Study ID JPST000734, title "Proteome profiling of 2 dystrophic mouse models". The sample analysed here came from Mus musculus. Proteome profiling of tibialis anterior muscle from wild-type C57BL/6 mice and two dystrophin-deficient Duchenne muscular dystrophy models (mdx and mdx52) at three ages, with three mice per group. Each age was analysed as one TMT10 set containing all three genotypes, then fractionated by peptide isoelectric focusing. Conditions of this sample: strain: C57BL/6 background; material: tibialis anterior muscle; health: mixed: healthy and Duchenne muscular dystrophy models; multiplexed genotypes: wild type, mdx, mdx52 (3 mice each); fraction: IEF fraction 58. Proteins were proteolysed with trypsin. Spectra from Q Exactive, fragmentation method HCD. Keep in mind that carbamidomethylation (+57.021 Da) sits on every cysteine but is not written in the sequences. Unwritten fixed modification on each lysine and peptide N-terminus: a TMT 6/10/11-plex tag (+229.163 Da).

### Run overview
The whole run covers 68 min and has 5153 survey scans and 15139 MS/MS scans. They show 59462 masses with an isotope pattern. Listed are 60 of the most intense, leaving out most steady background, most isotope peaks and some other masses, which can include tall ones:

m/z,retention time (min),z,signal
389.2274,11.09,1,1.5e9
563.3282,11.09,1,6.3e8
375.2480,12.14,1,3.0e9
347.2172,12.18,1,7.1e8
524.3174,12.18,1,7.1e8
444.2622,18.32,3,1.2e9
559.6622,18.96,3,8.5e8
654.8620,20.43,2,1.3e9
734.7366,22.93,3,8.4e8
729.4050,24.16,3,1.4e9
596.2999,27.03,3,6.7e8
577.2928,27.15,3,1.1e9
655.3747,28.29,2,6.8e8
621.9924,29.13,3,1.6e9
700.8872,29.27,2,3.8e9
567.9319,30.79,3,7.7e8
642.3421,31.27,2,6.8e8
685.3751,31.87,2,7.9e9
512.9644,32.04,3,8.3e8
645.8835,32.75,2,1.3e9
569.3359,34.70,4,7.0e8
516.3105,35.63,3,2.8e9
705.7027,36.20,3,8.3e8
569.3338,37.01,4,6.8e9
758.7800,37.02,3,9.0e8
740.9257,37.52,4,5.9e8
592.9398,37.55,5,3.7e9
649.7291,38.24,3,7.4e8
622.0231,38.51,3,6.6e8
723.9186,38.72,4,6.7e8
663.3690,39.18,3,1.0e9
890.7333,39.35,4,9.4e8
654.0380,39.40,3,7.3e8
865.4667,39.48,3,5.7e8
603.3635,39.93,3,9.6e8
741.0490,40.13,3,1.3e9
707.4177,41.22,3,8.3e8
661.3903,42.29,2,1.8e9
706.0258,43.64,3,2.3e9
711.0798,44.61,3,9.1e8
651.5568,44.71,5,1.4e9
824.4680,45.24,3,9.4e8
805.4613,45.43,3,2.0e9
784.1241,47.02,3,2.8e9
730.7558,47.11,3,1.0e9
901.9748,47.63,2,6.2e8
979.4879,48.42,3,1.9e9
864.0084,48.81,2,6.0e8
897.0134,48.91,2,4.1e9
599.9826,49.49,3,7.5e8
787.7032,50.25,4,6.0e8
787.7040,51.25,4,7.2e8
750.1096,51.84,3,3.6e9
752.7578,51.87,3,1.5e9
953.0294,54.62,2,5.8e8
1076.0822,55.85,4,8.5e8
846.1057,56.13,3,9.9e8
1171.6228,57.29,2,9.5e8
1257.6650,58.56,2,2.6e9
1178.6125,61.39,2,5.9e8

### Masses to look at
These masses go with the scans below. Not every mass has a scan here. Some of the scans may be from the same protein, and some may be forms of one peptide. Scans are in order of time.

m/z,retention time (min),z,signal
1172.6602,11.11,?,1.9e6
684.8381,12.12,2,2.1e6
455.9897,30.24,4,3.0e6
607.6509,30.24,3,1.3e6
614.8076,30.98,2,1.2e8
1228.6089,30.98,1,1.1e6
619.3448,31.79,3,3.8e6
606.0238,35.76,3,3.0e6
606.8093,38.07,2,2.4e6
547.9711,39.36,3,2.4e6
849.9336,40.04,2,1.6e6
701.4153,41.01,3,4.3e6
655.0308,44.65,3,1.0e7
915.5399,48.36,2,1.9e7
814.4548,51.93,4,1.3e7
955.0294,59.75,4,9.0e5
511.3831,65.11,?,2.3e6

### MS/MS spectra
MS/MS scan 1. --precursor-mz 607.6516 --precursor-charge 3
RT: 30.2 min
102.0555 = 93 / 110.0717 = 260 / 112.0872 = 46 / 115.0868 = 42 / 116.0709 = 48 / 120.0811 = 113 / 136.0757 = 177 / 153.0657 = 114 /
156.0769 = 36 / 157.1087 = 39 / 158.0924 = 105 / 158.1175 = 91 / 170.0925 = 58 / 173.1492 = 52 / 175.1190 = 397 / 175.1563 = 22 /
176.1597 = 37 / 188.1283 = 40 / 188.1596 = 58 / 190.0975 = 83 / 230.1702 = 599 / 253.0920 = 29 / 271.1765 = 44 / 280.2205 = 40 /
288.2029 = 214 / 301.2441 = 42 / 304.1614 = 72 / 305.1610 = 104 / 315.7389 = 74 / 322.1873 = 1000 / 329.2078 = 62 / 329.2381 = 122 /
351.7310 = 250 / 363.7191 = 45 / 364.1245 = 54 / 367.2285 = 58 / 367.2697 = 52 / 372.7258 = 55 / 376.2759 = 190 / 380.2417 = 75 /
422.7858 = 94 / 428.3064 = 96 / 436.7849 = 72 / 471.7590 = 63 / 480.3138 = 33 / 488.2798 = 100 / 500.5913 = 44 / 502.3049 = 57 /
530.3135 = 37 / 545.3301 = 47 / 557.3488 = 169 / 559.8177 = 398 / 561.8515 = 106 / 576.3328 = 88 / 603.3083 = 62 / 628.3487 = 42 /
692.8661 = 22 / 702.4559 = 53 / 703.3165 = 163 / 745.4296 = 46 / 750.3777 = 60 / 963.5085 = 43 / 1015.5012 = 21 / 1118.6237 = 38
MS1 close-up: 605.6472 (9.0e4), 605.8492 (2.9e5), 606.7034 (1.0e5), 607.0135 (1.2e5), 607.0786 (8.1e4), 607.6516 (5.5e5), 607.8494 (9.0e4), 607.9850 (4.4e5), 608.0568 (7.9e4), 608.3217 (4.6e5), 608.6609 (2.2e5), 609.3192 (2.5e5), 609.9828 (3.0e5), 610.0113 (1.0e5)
Ion assignments: 175.1190 y1 | 322.1873 y2 | 703.3165 y5 | 702.4559 b2 | 351.7310 b2^2+ | 380.2417 b3^2+ | 436.7849 b4^2+ | 502.3049 b5^2+ | 1118.6237 b6 | 559.8177 b6^2+ | 628.3487 b7^2+ | 692.8661 b8^2+ | 750.3777 b9^2+ | 157.1087 y1-H2O | 158.0924 y1-NH3 | 305.1610 y2-NH3 | 253.0920 int DH | 102.0555 imm(E) | 110.0717 imm(H) | 112.0872 imm(R-NH3) | 120.0811 imm(F) | 230.1702 whole tag
Best hit: KN[Deamidated]GLMDHEDFR
Match confidence: near certain
Competing matches: none

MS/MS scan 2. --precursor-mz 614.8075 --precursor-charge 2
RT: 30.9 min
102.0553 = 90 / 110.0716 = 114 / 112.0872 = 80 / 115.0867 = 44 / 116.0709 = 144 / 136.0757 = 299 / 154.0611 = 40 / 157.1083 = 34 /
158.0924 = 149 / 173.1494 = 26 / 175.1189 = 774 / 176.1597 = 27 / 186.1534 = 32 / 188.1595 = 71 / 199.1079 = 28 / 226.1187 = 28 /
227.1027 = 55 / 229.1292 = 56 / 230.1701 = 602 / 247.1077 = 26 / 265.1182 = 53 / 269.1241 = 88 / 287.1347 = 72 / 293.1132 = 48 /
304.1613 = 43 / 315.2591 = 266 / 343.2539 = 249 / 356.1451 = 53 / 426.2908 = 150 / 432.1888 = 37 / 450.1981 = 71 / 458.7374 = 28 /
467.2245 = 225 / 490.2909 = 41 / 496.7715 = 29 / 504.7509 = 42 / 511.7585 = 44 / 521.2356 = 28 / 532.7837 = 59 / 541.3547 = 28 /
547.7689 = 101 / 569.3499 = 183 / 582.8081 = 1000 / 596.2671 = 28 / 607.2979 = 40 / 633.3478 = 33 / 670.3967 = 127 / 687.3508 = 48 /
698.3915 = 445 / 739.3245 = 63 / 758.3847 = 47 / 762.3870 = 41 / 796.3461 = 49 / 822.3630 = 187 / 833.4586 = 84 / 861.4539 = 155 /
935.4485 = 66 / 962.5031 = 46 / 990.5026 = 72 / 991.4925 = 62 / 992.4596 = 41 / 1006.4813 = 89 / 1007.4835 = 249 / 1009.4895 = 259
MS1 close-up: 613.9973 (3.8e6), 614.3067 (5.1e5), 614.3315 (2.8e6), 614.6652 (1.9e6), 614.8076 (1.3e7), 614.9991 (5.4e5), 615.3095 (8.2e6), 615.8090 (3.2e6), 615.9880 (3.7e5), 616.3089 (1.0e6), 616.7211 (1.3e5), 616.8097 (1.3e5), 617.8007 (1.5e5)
Ion assignments: 175.1189 y1 | 304.1613 y2 | 467.2245 y3 | 596.2671 y4 | 739.3245 y5 | 343.2539 b1 | 490.2909 b2 | 633.3478 b3 | 762.3870 b4 | 157.1083 y1-H2O | 158.0924 y1-NH3 | 287.1347 y2-NH3 | 450.1981 y3-NH3 | 822.3630 y6-CH4SO | 426.2908 b2-CH4SO | 569.3499 b3-CH4SO | 698.3915 b4-CH4SO | 861.4539 b5-CH4SO | 990.5026 b6-CH4SO | 315.2591 a1 | 582.8081 parent-CH4SO^2+ | 102.0553 imm(E) | 112.0872 imm(R-NH3) | 136.0757 imm(Y) | 230.1701 whole tag
Best hit: LM[Oxidation]E[Methyl]EYER
Match confidence: very likely
Competing matches: none

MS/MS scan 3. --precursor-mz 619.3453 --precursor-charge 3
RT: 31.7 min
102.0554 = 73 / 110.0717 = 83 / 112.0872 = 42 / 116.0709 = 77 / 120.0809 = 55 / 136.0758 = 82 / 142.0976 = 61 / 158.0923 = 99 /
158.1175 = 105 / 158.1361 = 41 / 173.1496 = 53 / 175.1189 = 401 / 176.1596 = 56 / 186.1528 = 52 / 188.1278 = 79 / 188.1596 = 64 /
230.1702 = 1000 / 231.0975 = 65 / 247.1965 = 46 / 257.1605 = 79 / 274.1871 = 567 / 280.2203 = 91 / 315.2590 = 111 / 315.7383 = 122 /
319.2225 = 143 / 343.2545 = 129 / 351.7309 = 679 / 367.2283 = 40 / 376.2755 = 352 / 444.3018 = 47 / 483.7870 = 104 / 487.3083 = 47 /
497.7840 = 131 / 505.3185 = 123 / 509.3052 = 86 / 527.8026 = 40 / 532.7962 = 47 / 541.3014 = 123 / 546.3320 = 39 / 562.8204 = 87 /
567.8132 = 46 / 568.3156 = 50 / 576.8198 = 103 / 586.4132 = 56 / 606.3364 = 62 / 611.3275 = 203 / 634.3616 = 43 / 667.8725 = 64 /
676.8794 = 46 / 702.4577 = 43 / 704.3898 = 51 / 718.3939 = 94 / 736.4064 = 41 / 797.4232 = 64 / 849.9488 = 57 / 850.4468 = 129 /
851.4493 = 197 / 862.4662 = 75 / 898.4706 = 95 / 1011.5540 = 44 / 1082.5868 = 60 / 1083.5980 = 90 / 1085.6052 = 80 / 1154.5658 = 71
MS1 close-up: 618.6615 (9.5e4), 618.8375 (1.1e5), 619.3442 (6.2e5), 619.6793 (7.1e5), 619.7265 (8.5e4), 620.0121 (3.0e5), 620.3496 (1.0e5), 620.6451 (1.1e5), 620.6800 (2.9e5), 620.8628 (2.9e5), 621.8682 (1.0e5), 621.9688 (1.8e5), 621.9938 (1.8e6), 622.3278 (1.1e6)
Ion assignments: 175.1189 y1 | 274.1871 y2 | 704.3898 y6 | 862.4662 y8 | 1154.5658 y10 | 702.4577 b2 | 351.7309 b2^2+ | 497.7840 b4^2+ | 541.3014 b5^2+ | 576.8198 b6^2+ | 676.8794 b8^2+ | 158.0923 y1-NH3 | 257.1605 y2-NH3 | 567.8132 b6-H2O^2+ | 611.3275 b7-H2O^2+ | 667.8725 b8-H2O^2+ | 718.3939 b9-H2O^2+ | 231.0975 int TE | 102.0554 imm(E) | 112.0872 imm(R-NH3) | 136.0758 imm(Y) | 230.1702 whole tag | 568.3156 b6-H2O^2+ isotope
Best hit: KDYESASLTEVR
Match confidence: near certain
Competing matches: none

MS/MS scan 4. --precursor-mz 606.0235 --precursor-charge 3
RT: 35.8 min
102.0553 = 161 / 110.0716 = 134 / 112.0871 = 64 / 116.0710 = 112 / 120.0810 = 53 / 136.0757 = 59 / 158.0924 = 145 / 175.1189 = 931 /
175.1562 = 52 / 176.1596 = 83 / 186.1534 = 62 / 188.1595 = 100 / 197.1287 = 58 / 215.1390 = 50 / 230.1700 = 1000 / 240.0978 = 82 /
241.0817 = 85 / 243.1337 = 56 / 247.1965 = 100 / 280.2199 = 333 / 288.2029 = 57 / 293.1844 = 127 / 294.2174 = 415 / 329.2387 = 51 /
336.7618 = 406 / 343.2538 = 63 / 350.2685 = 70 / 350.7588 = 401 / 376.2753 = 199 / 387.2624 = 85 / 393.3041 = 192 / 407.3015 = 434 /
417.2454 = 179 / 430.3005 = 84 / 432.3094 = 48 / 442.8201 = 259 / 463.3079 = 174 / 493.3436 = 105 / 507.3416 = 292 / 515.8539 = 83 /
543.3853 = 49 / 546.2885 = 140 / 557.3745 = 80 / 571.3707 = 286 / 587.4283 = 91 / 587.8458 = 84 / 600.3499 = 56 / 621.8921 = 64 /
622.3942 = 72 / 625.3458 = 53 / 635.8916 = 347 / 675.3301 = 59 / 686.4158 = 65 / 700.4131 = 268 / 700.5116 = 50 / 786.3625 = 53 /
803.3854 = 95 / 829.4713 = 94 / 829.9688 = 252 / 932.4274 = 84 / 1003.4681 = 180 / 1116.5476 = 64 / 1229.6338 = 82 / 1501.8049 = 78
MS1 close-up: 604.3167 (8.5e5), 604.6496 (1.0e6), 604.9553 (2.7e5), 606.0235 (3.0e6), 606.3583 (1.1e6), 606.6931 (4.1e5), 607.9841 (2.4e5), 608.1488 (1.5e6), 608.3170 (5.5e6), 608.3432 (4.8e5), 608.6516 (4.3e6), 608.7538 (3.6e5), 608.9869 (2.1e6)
Ion assignments: 175.1189 y1 | 417.2454 y3 | 546.2885 y4 | 675.3301 y5 | 803.3854 y6 | 932.4274 y7 | 1003.4681 y8 | 1116.5476 y9 | 1229.6338 y10 | 587.4283 b1 | 294.2174 b1^2+ | 700.5116 b2 | 350.7588 b2^2+ | 407.3015 b3^2+ | 442.8201 b4^2+ | 507.3416 b5^2+ | 571.3707 b6^2+ | 635.8916 b7^2+ | 700.4131 b8^2+ | 158.0924 y1-NH3 | 786.3625 y6-NH3 | 600.3499 parent-NH3^3+ | 215.1390 int EL-CO | 243.1337 int EL | 102.0553 imm(E) | 112.0871 imm(R-NH3) | 230.1700 whole tag
Best hit: KLLAEQEELER
Match confidence: near certain
Competing matches: none

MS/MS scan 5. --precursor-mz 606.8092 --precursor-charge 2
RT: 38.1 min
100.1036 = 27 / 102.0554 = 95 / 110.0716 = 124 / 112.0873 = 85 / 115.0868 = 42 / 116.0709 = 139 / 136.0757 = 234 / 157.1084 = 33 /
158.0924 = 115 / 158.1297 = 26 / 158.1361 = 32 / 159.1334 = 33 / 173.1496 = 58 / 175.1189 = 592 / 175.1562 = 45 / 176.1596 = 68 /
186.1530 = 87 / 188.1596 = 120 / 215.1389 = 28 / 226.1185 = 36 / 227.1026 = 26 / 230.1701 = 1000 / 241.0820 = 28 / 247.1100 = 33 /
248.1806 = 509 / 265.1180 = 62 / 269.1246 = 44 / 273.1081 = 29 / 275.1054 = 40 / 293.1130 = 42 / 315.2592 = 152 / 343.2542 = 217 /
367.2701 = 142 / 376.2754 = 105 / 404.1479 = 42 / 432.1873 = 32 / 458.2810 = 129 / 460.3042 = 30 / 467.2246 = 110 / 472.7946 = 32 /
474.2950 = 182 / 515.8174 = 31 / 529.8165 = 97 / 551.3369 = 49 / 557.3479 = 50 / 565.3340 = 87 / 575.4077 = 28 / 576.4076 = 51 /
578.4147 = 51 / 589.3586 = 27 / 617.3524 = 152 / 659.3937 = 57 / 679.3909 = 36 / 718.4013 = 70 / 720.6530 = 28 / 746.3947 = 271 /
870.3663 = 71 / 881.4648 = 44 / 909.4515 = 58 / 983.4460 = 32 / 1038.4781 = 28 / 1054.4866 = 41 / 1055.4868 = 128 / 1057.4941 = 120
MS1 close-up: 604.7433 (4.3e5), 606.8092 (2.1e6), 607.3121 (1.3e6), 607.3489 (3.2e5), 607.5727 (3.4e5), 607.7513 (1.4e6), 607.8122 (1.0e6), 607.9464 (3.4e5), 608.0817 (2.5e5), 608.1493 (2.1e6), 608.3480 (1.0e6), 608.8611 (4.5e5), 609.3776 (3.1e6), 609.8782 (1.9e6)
Relative to scan 2, the neutral mass is about 16.00 Da lighter. Recurring here: scan 2's b1, y1 and y3. Moved by the same mass: scan 2's b2 to 474.2950, b3 to 617.3524, b4 to 746.3947.
Ion assignments: 175.1189 y1 | 467.2246 y3 | 870.3663 y6 | 343.2542 b1 | 474.2950 b2 | 617.3524 b3 | 746.3947 b4 | 909.4515 b5 | 157.1084 y1-H2O | 158.0924 y1-NH3 | 315.2592 a1 | 589.3586 a3 | 718.4013 a4 | 881.4648 a5 | 404.1479 int ME[Methyl]E | 102.0554 imm(E) | 112.0873 imm(R-NH3) | 136.0757 imm(Y) | 230.1701 whole tag
Best hit: LME[Methyl]EYER
Match confidence: very likely
Competing matches: none

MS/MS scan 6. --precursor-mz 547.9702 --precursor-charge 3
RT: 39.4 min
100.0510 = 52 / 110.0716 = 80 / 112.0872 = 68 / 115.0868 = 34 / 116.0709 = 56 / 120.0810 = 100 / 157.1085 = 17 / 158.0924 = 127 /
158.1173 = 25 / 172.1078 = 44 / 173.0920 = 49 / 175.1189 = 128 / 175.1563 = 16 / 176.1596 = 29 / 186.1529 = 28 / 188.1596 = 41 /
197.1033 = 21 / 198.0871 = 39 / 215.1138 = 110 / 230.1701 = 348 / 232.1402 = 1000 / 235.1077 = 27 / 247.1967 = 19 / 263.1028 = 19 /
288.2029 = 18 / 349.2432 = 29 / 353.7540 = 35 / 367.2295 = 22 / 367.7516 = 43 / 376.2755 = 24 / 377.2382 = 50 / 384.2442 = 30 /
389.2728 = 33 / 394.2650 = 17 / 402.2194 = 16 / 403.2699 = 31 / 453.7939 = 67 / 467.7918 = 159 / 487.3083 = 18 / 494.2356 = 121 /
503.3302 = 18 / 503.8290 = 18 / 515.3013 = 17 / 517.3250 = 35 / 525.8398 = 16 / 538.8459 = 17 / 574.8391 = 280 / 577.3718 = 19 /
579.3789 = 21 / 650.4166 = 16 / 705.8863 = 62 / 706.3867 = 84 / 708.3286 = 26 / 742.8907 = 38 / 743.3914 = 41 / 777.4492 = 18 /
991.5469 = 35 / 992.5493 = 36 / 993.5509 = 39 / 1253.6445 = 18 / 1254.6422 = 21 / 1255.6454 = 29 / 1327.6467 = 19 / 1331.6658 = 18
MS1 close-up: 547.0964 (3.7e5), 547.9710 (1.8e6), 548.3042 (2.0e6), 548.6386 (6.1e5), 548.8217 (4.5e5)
Ion assignments: 175.1189 y1 | 232.1402 y2 | 494.2356 y4 | 708.3286 y6 | 377.2382 b1 | 367.7516 b2^2+ | 403.2699 b3^2+ | 467.7918 b4^2+ | 517.3250 b5^2+ | 574.8391 b6^2+ | 705.8863 b8^2+ | 157.1085 y1-H2O | 158.0924 y1-NH3 | 215.1138 y2-NH3 | 394.2650 b3-H2O^2+ | 349.2432 a1 | 235.1077 int DF-CO | 263.1028 int DF | 112.0872 imm(R-NH3) | 120.0810 imm(F) | 230.1701 whole tag | 706.3867 b8^2+ isotope
Best hit: FKAEVDFDGR
Match confidence: near certain
Competing matches: none

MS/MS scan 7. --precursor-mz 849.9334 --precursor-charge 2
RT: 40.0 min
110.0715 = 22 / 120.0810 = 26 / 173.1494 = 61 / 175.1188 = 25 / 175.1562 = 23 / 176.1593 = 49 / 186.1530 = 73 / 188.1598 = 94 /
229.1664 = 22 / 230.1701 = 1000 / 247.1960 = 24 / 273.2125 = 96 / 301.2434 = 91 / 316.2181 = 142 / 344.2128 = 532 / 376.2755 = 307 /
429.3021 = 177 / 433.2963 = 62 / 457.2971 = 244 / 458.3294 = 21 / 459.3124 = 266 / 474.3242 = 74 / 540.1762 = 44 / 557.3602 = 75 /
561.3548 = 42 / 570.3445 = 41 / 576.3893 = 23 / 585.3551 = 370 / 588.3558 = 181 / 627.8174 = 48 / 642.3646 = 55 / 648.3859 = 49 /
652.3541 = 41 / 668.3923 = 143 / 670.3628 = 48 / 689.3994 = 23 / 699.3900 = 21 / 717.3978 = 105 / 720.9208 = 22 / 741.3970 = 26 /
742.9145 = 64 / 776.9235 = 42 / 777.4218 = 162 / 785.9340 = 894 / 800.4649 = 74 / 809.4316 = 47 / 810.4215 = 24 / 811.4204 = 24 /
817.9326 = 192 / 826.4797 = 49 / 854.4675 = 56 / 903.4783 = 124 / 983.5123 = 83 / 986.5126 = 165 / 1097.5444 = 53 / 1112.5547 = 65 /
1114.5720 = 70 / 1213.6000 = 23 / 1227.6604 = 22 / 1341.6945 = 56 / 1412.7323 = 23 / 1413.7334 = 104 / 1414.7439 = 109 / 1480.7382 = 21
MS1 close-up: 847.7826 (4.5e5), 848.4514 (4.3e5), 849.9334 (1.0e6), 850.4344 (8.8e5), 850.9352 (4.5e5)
Ion assignments: 376.2755 y1 | 652.3541 y3 | 344.2128 b1 | 457.2971 b2 | 585.3551 b3 | 459.3124 y2-CH4SO | 588.3558 y3-CH4SO | 717.3978 y4-CH4SO | 903.4783 y5-CH4SO | 668.3923 b4-CH4SO | 854.4675 b5-CH4SO | 983.5123 b6-CH4SO | 1112.5547 b7-CH4SO | 316.2181 a1 | 429.3021 a2 | 557.3602 a3 | 817.9326 parent-CH4SO^2+ | 230.1701 whole tag
Best hit: NLQM[Oxidation]WEEM[Oxidation]K
Match confidence: near certain
Competing matches: none

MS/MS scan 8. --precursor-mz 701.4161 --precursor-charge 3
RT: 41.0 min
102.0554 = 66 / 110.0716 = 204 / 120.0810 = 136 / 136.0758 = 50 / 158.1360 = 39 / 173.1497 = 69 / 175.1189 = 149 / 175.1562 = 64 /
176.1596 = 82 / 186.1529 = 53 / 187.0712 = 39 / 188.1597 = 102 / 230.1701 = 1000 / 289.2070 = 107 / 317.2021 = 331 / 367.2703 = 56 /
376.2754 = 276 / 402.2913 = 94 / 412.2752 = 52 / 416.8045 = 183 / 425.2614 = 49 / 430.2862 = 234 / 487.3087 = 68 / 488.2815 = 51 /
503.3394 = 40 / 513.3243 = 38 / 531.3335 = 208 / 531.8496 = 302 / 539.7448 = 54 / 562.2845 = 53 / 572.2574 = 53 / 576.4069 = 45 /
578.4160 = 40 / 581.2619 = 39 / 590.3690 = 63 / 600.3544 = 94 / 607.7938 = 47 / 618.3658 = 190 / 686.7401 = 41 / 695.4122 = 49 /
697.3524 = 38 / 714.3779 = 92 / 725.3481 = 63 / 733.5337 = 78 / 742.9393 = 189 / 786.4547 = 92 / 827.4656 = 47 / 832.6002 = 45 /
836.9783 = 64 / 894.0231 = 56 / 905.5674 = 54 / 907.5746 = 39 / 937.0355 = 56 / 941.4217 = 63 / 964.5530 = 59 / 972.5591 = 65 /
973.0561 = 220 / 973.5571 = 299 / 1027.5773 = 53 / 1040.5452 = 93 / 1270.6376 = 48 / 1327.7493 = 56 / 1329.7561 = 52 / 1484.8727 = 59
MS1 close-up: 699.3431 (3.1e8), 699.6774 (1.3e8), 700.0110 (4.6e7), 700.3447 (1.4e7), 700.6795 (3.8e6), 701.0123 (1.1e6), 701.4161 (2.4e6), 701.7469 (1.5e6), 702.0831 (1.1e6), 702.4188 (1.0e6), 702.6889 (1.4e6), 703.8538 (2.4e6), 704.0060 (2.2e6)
Ion assignments: 376.2754 y1 | 733.5337 y2 | 367.2703 y2^2+ | 832.6002 y3 | 416.8045 y3^2+ | 531.8496 y5^2+ | 1484.8727 y9 | 742.9393 y9^2+ | 786.4547 y10^2+ | 836.9783 y11^2+ | 317.2021 b1 | 430.2862 b2 | 531.3335 b3 | 618.3658 b4 | 1040.5452 b8 | 1270.6376 b10 | 412.2752 b2-H2O | 513.3243 b3-H2O | 600.3544 b4-H2O | 289.2070 a1 | 402.2913 a2 | 503.3394 a3 | 590.3690 a4 | 695.4122 parent-H2O^3+ | 102.0554 imm(E) | 230.1701 whole tag
Best hit: SLTSPLD[Dehydrated]DTEVKK
Match confidence: toss-up
Competing matches: SLTSPLDD[Dehydrated]TEVKK, toss-up

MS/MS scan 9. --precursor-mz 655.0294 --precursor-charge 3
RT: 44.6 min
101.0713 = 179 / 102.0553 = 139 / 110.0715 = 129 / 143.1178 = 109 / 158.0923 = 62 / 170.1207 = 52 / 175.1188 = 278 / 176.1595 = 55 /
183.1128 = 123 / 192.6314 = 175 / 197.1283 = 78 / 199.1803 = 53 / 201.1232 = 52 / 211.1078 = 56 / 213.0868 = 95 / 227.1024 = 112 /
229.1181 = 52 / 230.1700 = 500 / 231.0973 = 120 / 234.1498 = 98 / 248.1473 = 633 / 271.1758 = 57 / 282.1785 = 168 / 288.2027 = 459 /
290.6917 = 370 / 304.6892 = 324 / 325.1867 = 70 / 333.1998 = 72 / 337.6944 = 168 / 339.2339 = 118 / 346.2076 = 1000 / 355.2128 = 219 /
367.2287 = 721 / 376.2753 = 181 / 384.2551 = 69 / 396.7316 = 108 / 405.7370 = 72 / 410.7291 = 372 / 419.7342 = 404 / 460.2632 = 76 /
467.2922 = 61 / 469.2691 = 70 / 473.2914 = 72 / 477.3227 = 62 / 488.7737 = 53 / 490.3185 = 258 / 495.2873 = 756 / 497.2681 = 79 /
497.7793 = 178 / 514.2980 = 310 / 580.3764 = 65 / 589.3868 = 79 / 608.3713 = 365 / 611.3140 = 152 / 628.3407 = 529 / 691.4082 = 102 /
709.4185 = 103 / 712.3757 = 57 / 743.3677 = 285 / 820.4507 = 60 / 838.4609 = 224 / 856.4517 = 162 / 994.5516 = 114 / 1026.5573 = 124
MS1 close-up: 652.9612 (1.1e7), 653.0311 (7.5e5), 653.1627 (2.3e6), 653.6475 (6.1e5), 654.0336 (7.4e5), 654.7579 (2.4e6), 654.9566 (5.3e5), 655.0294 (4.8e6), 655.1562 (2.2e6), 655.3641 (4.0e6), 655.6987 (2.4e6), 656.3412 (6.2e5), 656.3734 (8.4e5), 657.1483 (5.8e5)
Ion assignments: 175.1188 y1 | 288.2027 y2 | 514.2980 y4 | 628.3407 y5 | 743.3677 y6 | 856.4517 y7 | 1026.5573 y9 | 367.2287 b1 | 495.2873 b2 | 248.1473 b2^2+ | 608.3713 b3 | 304.6892 b3^2+ | 709.4185 b4 | 355.2128 b4^2+ | 838.4609 b5 | 419.7342 b5^2+ | 469.2691 b6^2+ | 994.5516 b7 | 497.7793 b7^2+ | 158.0923 y1-NH3 | 271.1758 y2-NH3 | 497.2681 y4-NH3 | 611.3140 y5-NH3 | 691.4082 b4-H2O | 346.2076 b4-H2O^2+ | 820.4507 b5-H2O | 410.7291 b5-H2O^2+ | 460.2632 b6-H2O^2+ | 488.7737 b7-H2O^2+ | 339.2339 a1 | 467.2922 a2 | 580.3764 a3 | 201.1232 int EV-CO | 211.1078 int EV-H2O | 213.0868 int TE-H2O | 227.1024 int PE | 229.1181 int EV | 231.0973 int TE | 101.0713 imm(Q) | 102.0553 imm(E) | 110.0715 imm(H) | 230.1700 whole tag
Best hit: HQLTEVGLLDNPELR
Match confidence: near certain
Competing matches: none

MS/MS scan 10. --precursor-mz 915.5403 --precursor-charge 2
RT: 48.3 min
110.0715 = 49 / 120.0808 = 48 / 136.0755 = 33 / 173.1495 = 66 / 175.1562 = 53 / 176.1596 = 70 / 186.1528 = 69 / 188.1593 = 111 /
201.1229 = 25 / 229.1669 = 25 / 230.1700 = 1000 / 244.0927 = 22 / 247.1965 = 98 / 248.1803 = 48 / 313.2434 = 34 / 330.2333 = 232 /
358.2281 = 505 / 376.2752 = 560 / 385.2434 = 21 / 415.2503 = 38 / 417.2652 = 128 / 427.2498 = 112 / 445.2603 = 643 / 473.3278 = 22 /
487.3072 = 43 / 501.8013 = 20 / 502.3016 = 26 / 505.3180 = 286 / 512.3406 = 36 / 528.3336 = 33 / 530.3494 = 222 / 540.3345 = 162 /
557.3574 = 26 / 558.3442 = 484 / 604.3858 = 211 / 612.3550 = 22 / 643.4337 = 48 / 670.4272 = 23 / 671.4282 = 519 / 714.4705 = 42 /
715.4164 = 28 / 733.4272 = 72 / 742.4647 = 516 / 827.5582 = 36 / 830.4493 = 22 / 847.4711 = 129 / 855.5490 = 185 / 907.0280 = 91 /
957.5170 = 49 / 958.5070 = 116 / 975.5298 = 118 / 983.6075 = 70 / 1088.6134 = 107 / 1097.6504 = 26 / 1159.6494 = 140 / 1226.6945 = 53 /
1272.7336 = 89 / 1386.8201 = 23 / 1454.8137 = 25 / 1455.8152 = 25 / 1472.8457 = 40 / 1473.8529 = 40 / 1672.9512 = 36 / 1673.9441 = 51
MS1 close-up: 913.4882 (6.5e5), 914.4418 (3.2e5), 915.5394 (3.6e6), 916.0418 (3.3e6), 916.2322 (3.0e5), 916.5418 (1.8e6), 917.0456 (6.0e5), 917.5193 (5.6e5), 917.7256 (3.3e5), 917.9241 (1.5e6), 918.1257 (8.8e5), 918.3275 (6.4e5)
Ion assignments: 376.2752 y1 | 505.3180 y2 | 604.3858 y3 | 733.4272 y4 | 847.4711 y5 | 975.5298 y6 | 1088.6134 y7 | 1159.6494 y8 | 1272.7336 y9 | 1472.8457 y11 | 358.2281 b1 | 445.2603 b2 | 558.3442 b3 | 671.4282 b4 | 742.4647 b5 | 855.5490 b6 | 983.6075 b7 | 1097.6504 b8 | 1226.6945 b9 | 1454.8137 b11 | 487.3072 y2-H2O | 715.4164 y4-H2O | 830.4493 y5-NH3 | 957.5170 y6-H2O | 958.5070 y6-NH3 | 1455.8152 y11-NH3 | 427.2498 b2-H2O | 540.3345 b3-H2O | 330.2333 a1 | 417.2652 a2 | 530.3494 a3 | 643.4337 a4 | 714.4705 a5 | 827.5582 a6 | 907.0280 parent-NH3^2+ | 201.1229 int SI | 244.0927 int NE | 385.2434 int SILA | 230.1700 whole tag | 1473.8529 y11 isotope
Best hit: QSILAIQNEVEK
Match confidence: near certain
Competing matches: none

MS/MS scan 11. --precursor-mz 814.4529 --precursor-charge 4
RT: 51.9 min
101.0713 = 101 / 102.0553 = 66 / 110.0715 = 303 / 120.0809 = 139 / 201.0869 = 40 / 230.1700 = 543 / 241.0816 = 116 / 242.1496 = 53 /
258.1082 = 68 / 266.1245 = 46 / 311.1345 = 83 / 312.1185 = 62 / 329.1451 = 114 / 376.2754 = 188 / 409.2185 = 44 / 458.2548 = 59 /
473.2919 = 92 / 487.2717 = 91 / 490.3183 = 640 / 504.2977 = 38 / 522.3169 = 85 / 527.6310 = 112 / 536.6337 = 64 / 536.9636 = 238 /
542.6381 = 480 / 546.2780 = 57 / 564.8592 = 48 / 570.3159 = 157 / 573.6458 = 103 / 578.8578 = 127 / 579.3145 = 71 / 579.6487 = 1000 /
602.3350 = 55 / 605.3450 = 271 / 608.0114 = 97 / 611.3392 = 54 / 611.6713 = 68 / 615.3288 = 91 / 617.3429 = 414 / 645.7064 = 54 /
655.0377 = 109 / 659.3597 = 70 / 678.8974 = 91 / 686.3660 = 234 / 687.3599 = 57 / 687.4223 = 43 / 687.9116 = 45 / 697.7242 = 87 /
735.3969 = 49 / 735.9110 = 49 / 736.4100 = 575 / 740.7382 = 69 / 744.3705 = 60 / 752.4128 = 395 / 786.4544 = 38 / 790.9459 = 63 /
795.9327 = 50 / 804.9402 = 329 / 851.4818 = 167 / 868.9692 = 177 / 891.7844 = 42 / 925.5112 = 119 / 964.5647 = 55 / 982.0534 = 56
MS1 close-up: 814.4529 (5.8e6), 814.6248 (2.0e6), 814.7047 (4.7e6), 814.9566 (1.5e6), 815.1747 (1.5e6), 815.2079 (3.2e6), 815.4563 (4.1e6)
Ion assignments: 376.2754 y1 | 490.3183 y2 | 605.3450 y3 | 752.4128 y4 | 851.4818 y5 | 964.5647 y6 | 458.2548 b2 | 686.3660 b4 | 522.3169 b5^2+ | 578.8578 b6^2+ | 678.8974 b8^2+ | 736.4100 b9^2+ | 804.9402 b10^2+ | 536.9636 b10^3+ | 868.9692 b11^2+ | 579.6487 b11^3+ | 925.5112 b12^2+ | 617.3429 b12^3+ | 982.0534 b13^2+ | 655.0377 b13^3+ | 697.7242 b14^3+ | 740.7382 b15^3+ | 473.2919 y2-NH3 | 795.9327 b10-H2O^2+ | 201.0869 int E[Methyl]G | 242.1496 int QL | 258.1082 int QE | 266.1245 int HQ | 311.1345 int QEA-H2O | 329.1451 int QEA | 101.0713 imm(Q) | 102.0553 imm(E) | 110.0715 imm(H) | 120.0809 imm(F) | 230.1700 whole tag
Best hit: NNIDKLE[Methyl]GDHQLIQEALVFDNK
Match confidence: very likely
Competing matches: none

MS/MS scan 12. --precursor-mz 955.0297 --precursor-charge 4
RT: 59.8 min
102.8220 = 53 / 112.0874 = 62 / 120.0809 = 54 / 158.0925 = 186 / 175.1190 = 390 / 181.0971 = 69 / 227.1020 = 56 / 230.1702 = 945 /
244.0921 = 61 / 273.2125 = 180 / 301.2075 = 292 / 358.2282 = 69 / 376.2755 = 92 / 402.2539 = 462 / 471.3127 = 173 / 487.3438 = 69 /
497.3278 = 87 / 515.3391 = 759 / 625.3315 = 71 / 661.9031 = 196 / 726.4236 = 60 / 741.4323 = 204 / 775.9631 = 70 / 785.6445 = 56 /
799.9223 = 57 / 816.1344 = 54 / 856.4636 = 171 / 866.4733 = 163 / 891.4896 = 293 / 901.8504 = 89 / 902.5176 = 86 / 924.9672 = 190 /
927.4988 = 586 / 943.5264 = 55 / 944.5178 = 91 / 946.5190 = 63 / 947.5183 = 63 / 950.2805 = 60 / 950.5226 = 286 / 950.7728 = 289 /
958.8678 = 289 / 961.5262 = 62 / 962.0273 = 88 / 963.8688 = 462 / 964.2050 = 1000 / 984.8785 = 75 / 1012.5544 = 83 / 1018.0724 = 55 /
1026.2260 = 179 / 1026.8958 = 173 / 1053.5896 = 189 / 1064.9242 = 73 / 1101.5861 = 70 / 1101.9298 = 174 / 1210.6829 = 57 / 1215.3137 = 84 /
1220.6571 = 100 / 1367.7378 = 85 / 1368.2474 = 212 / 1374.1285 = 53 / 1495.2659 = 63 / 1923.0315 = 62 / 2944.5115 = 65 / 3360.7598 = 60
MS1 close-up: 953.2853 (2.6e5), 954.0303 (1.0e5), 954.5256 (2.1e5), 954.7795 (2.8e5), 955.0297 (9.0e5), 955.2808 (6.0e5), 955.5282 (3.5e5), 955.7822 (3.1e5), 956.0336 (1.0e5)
Ion assignments: 175.1190 y1 | 625.3315 y5 | 866.4733 y7 | 661.9031 y9^2+ | 726.4236 y10^2+ | 775.9631 y11^2+ | 961.5262 y14^2+ | 1018.0724 y15^2+ | 1053.5896 y16^2+ | 901.8504 y21^3+ | 963.8688 y23^3+ | 301.2075 b1 | 402.2539 b2 | 515.3391 b3 | 741.4323 b5 | 927.4988 b7 | 891.4896 b15^2+ | 158.0925 y1-NH3 | 497.3278 b3-H2O | 273.2125 a1 | 487.3438 a3 | 950.2805 parent-H2O^4+ | 950.5226 parent-NH3^4+ | 227.1020 int PE | 244.0921 int NE | 112.0874 imm(R-NH3) | 230.1702 whole tag | 950.7728 parent-NH3^4+ isotope | 962.0273 y14^2+ isotope | 964.2050 y23^3+ isotope
Best hit: ATLPEADGERQSILAIQNEVEKVIQSYSIR with an M+1 precursor
Match confidence: very likely
Competing matches: none

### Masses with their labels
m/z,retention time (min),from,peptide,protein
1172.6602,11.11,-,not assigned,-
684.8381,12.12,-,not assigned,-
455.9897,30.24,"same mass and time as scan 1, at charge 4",KN[Deamidated]GLMDHEDFR,Actn2
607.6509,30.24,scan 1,KN[Deamidated]GLMDHEDFR,Actn2
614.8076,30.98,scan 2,LM[Oxidation]E[Methyl]EYER,Actn2
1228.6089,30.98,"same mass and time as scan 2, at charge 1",LM[Oxidation]E[Methyl]EYER,Actn2
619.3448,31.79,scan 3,KDYESASLTEVR,Actn2
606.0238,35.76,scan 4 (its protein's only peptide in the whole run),KLLAEQEELER,Swap70 (rests on one peptide)
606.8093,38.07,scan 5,LME[Methyl]EYER,Actn2
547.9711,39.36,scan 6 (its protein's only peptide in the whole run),FKAEVDFDGR,Slc30a9 (rests on one peptide)
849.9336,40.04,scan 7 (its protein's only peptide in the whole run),NLQM[Oxidation]WEEM[Oxidation]K,Eprs1 (rests on one peptide)
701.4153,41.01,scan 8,SLTSPLD[Dehydrated]DTEVKK (site uncertain),Vapb
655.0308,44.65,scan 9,HQLTEVGLLDNPELR,Fbxo22
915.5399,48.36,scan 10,QSILAIQNEVEK,Actn2
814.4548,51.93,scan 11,NNIDKLE[Methyl]GDHQLIQEALVFDNK,Actn2
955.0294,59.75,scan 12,ATLPEADGERQSILAIQNEVEKVIQSYSIR with an M+1 precursor,Actn2
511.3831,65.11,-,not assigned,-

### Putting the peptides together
- Scans 1, 2, 3, 5, 10, 11 and 12: 6 peptides of Alpha-actinin-2 (Actn2, Q9JI91). These scans cover residues 282-288, 427-438, 563-592, 690-711 and 769-779 of its 894 residues.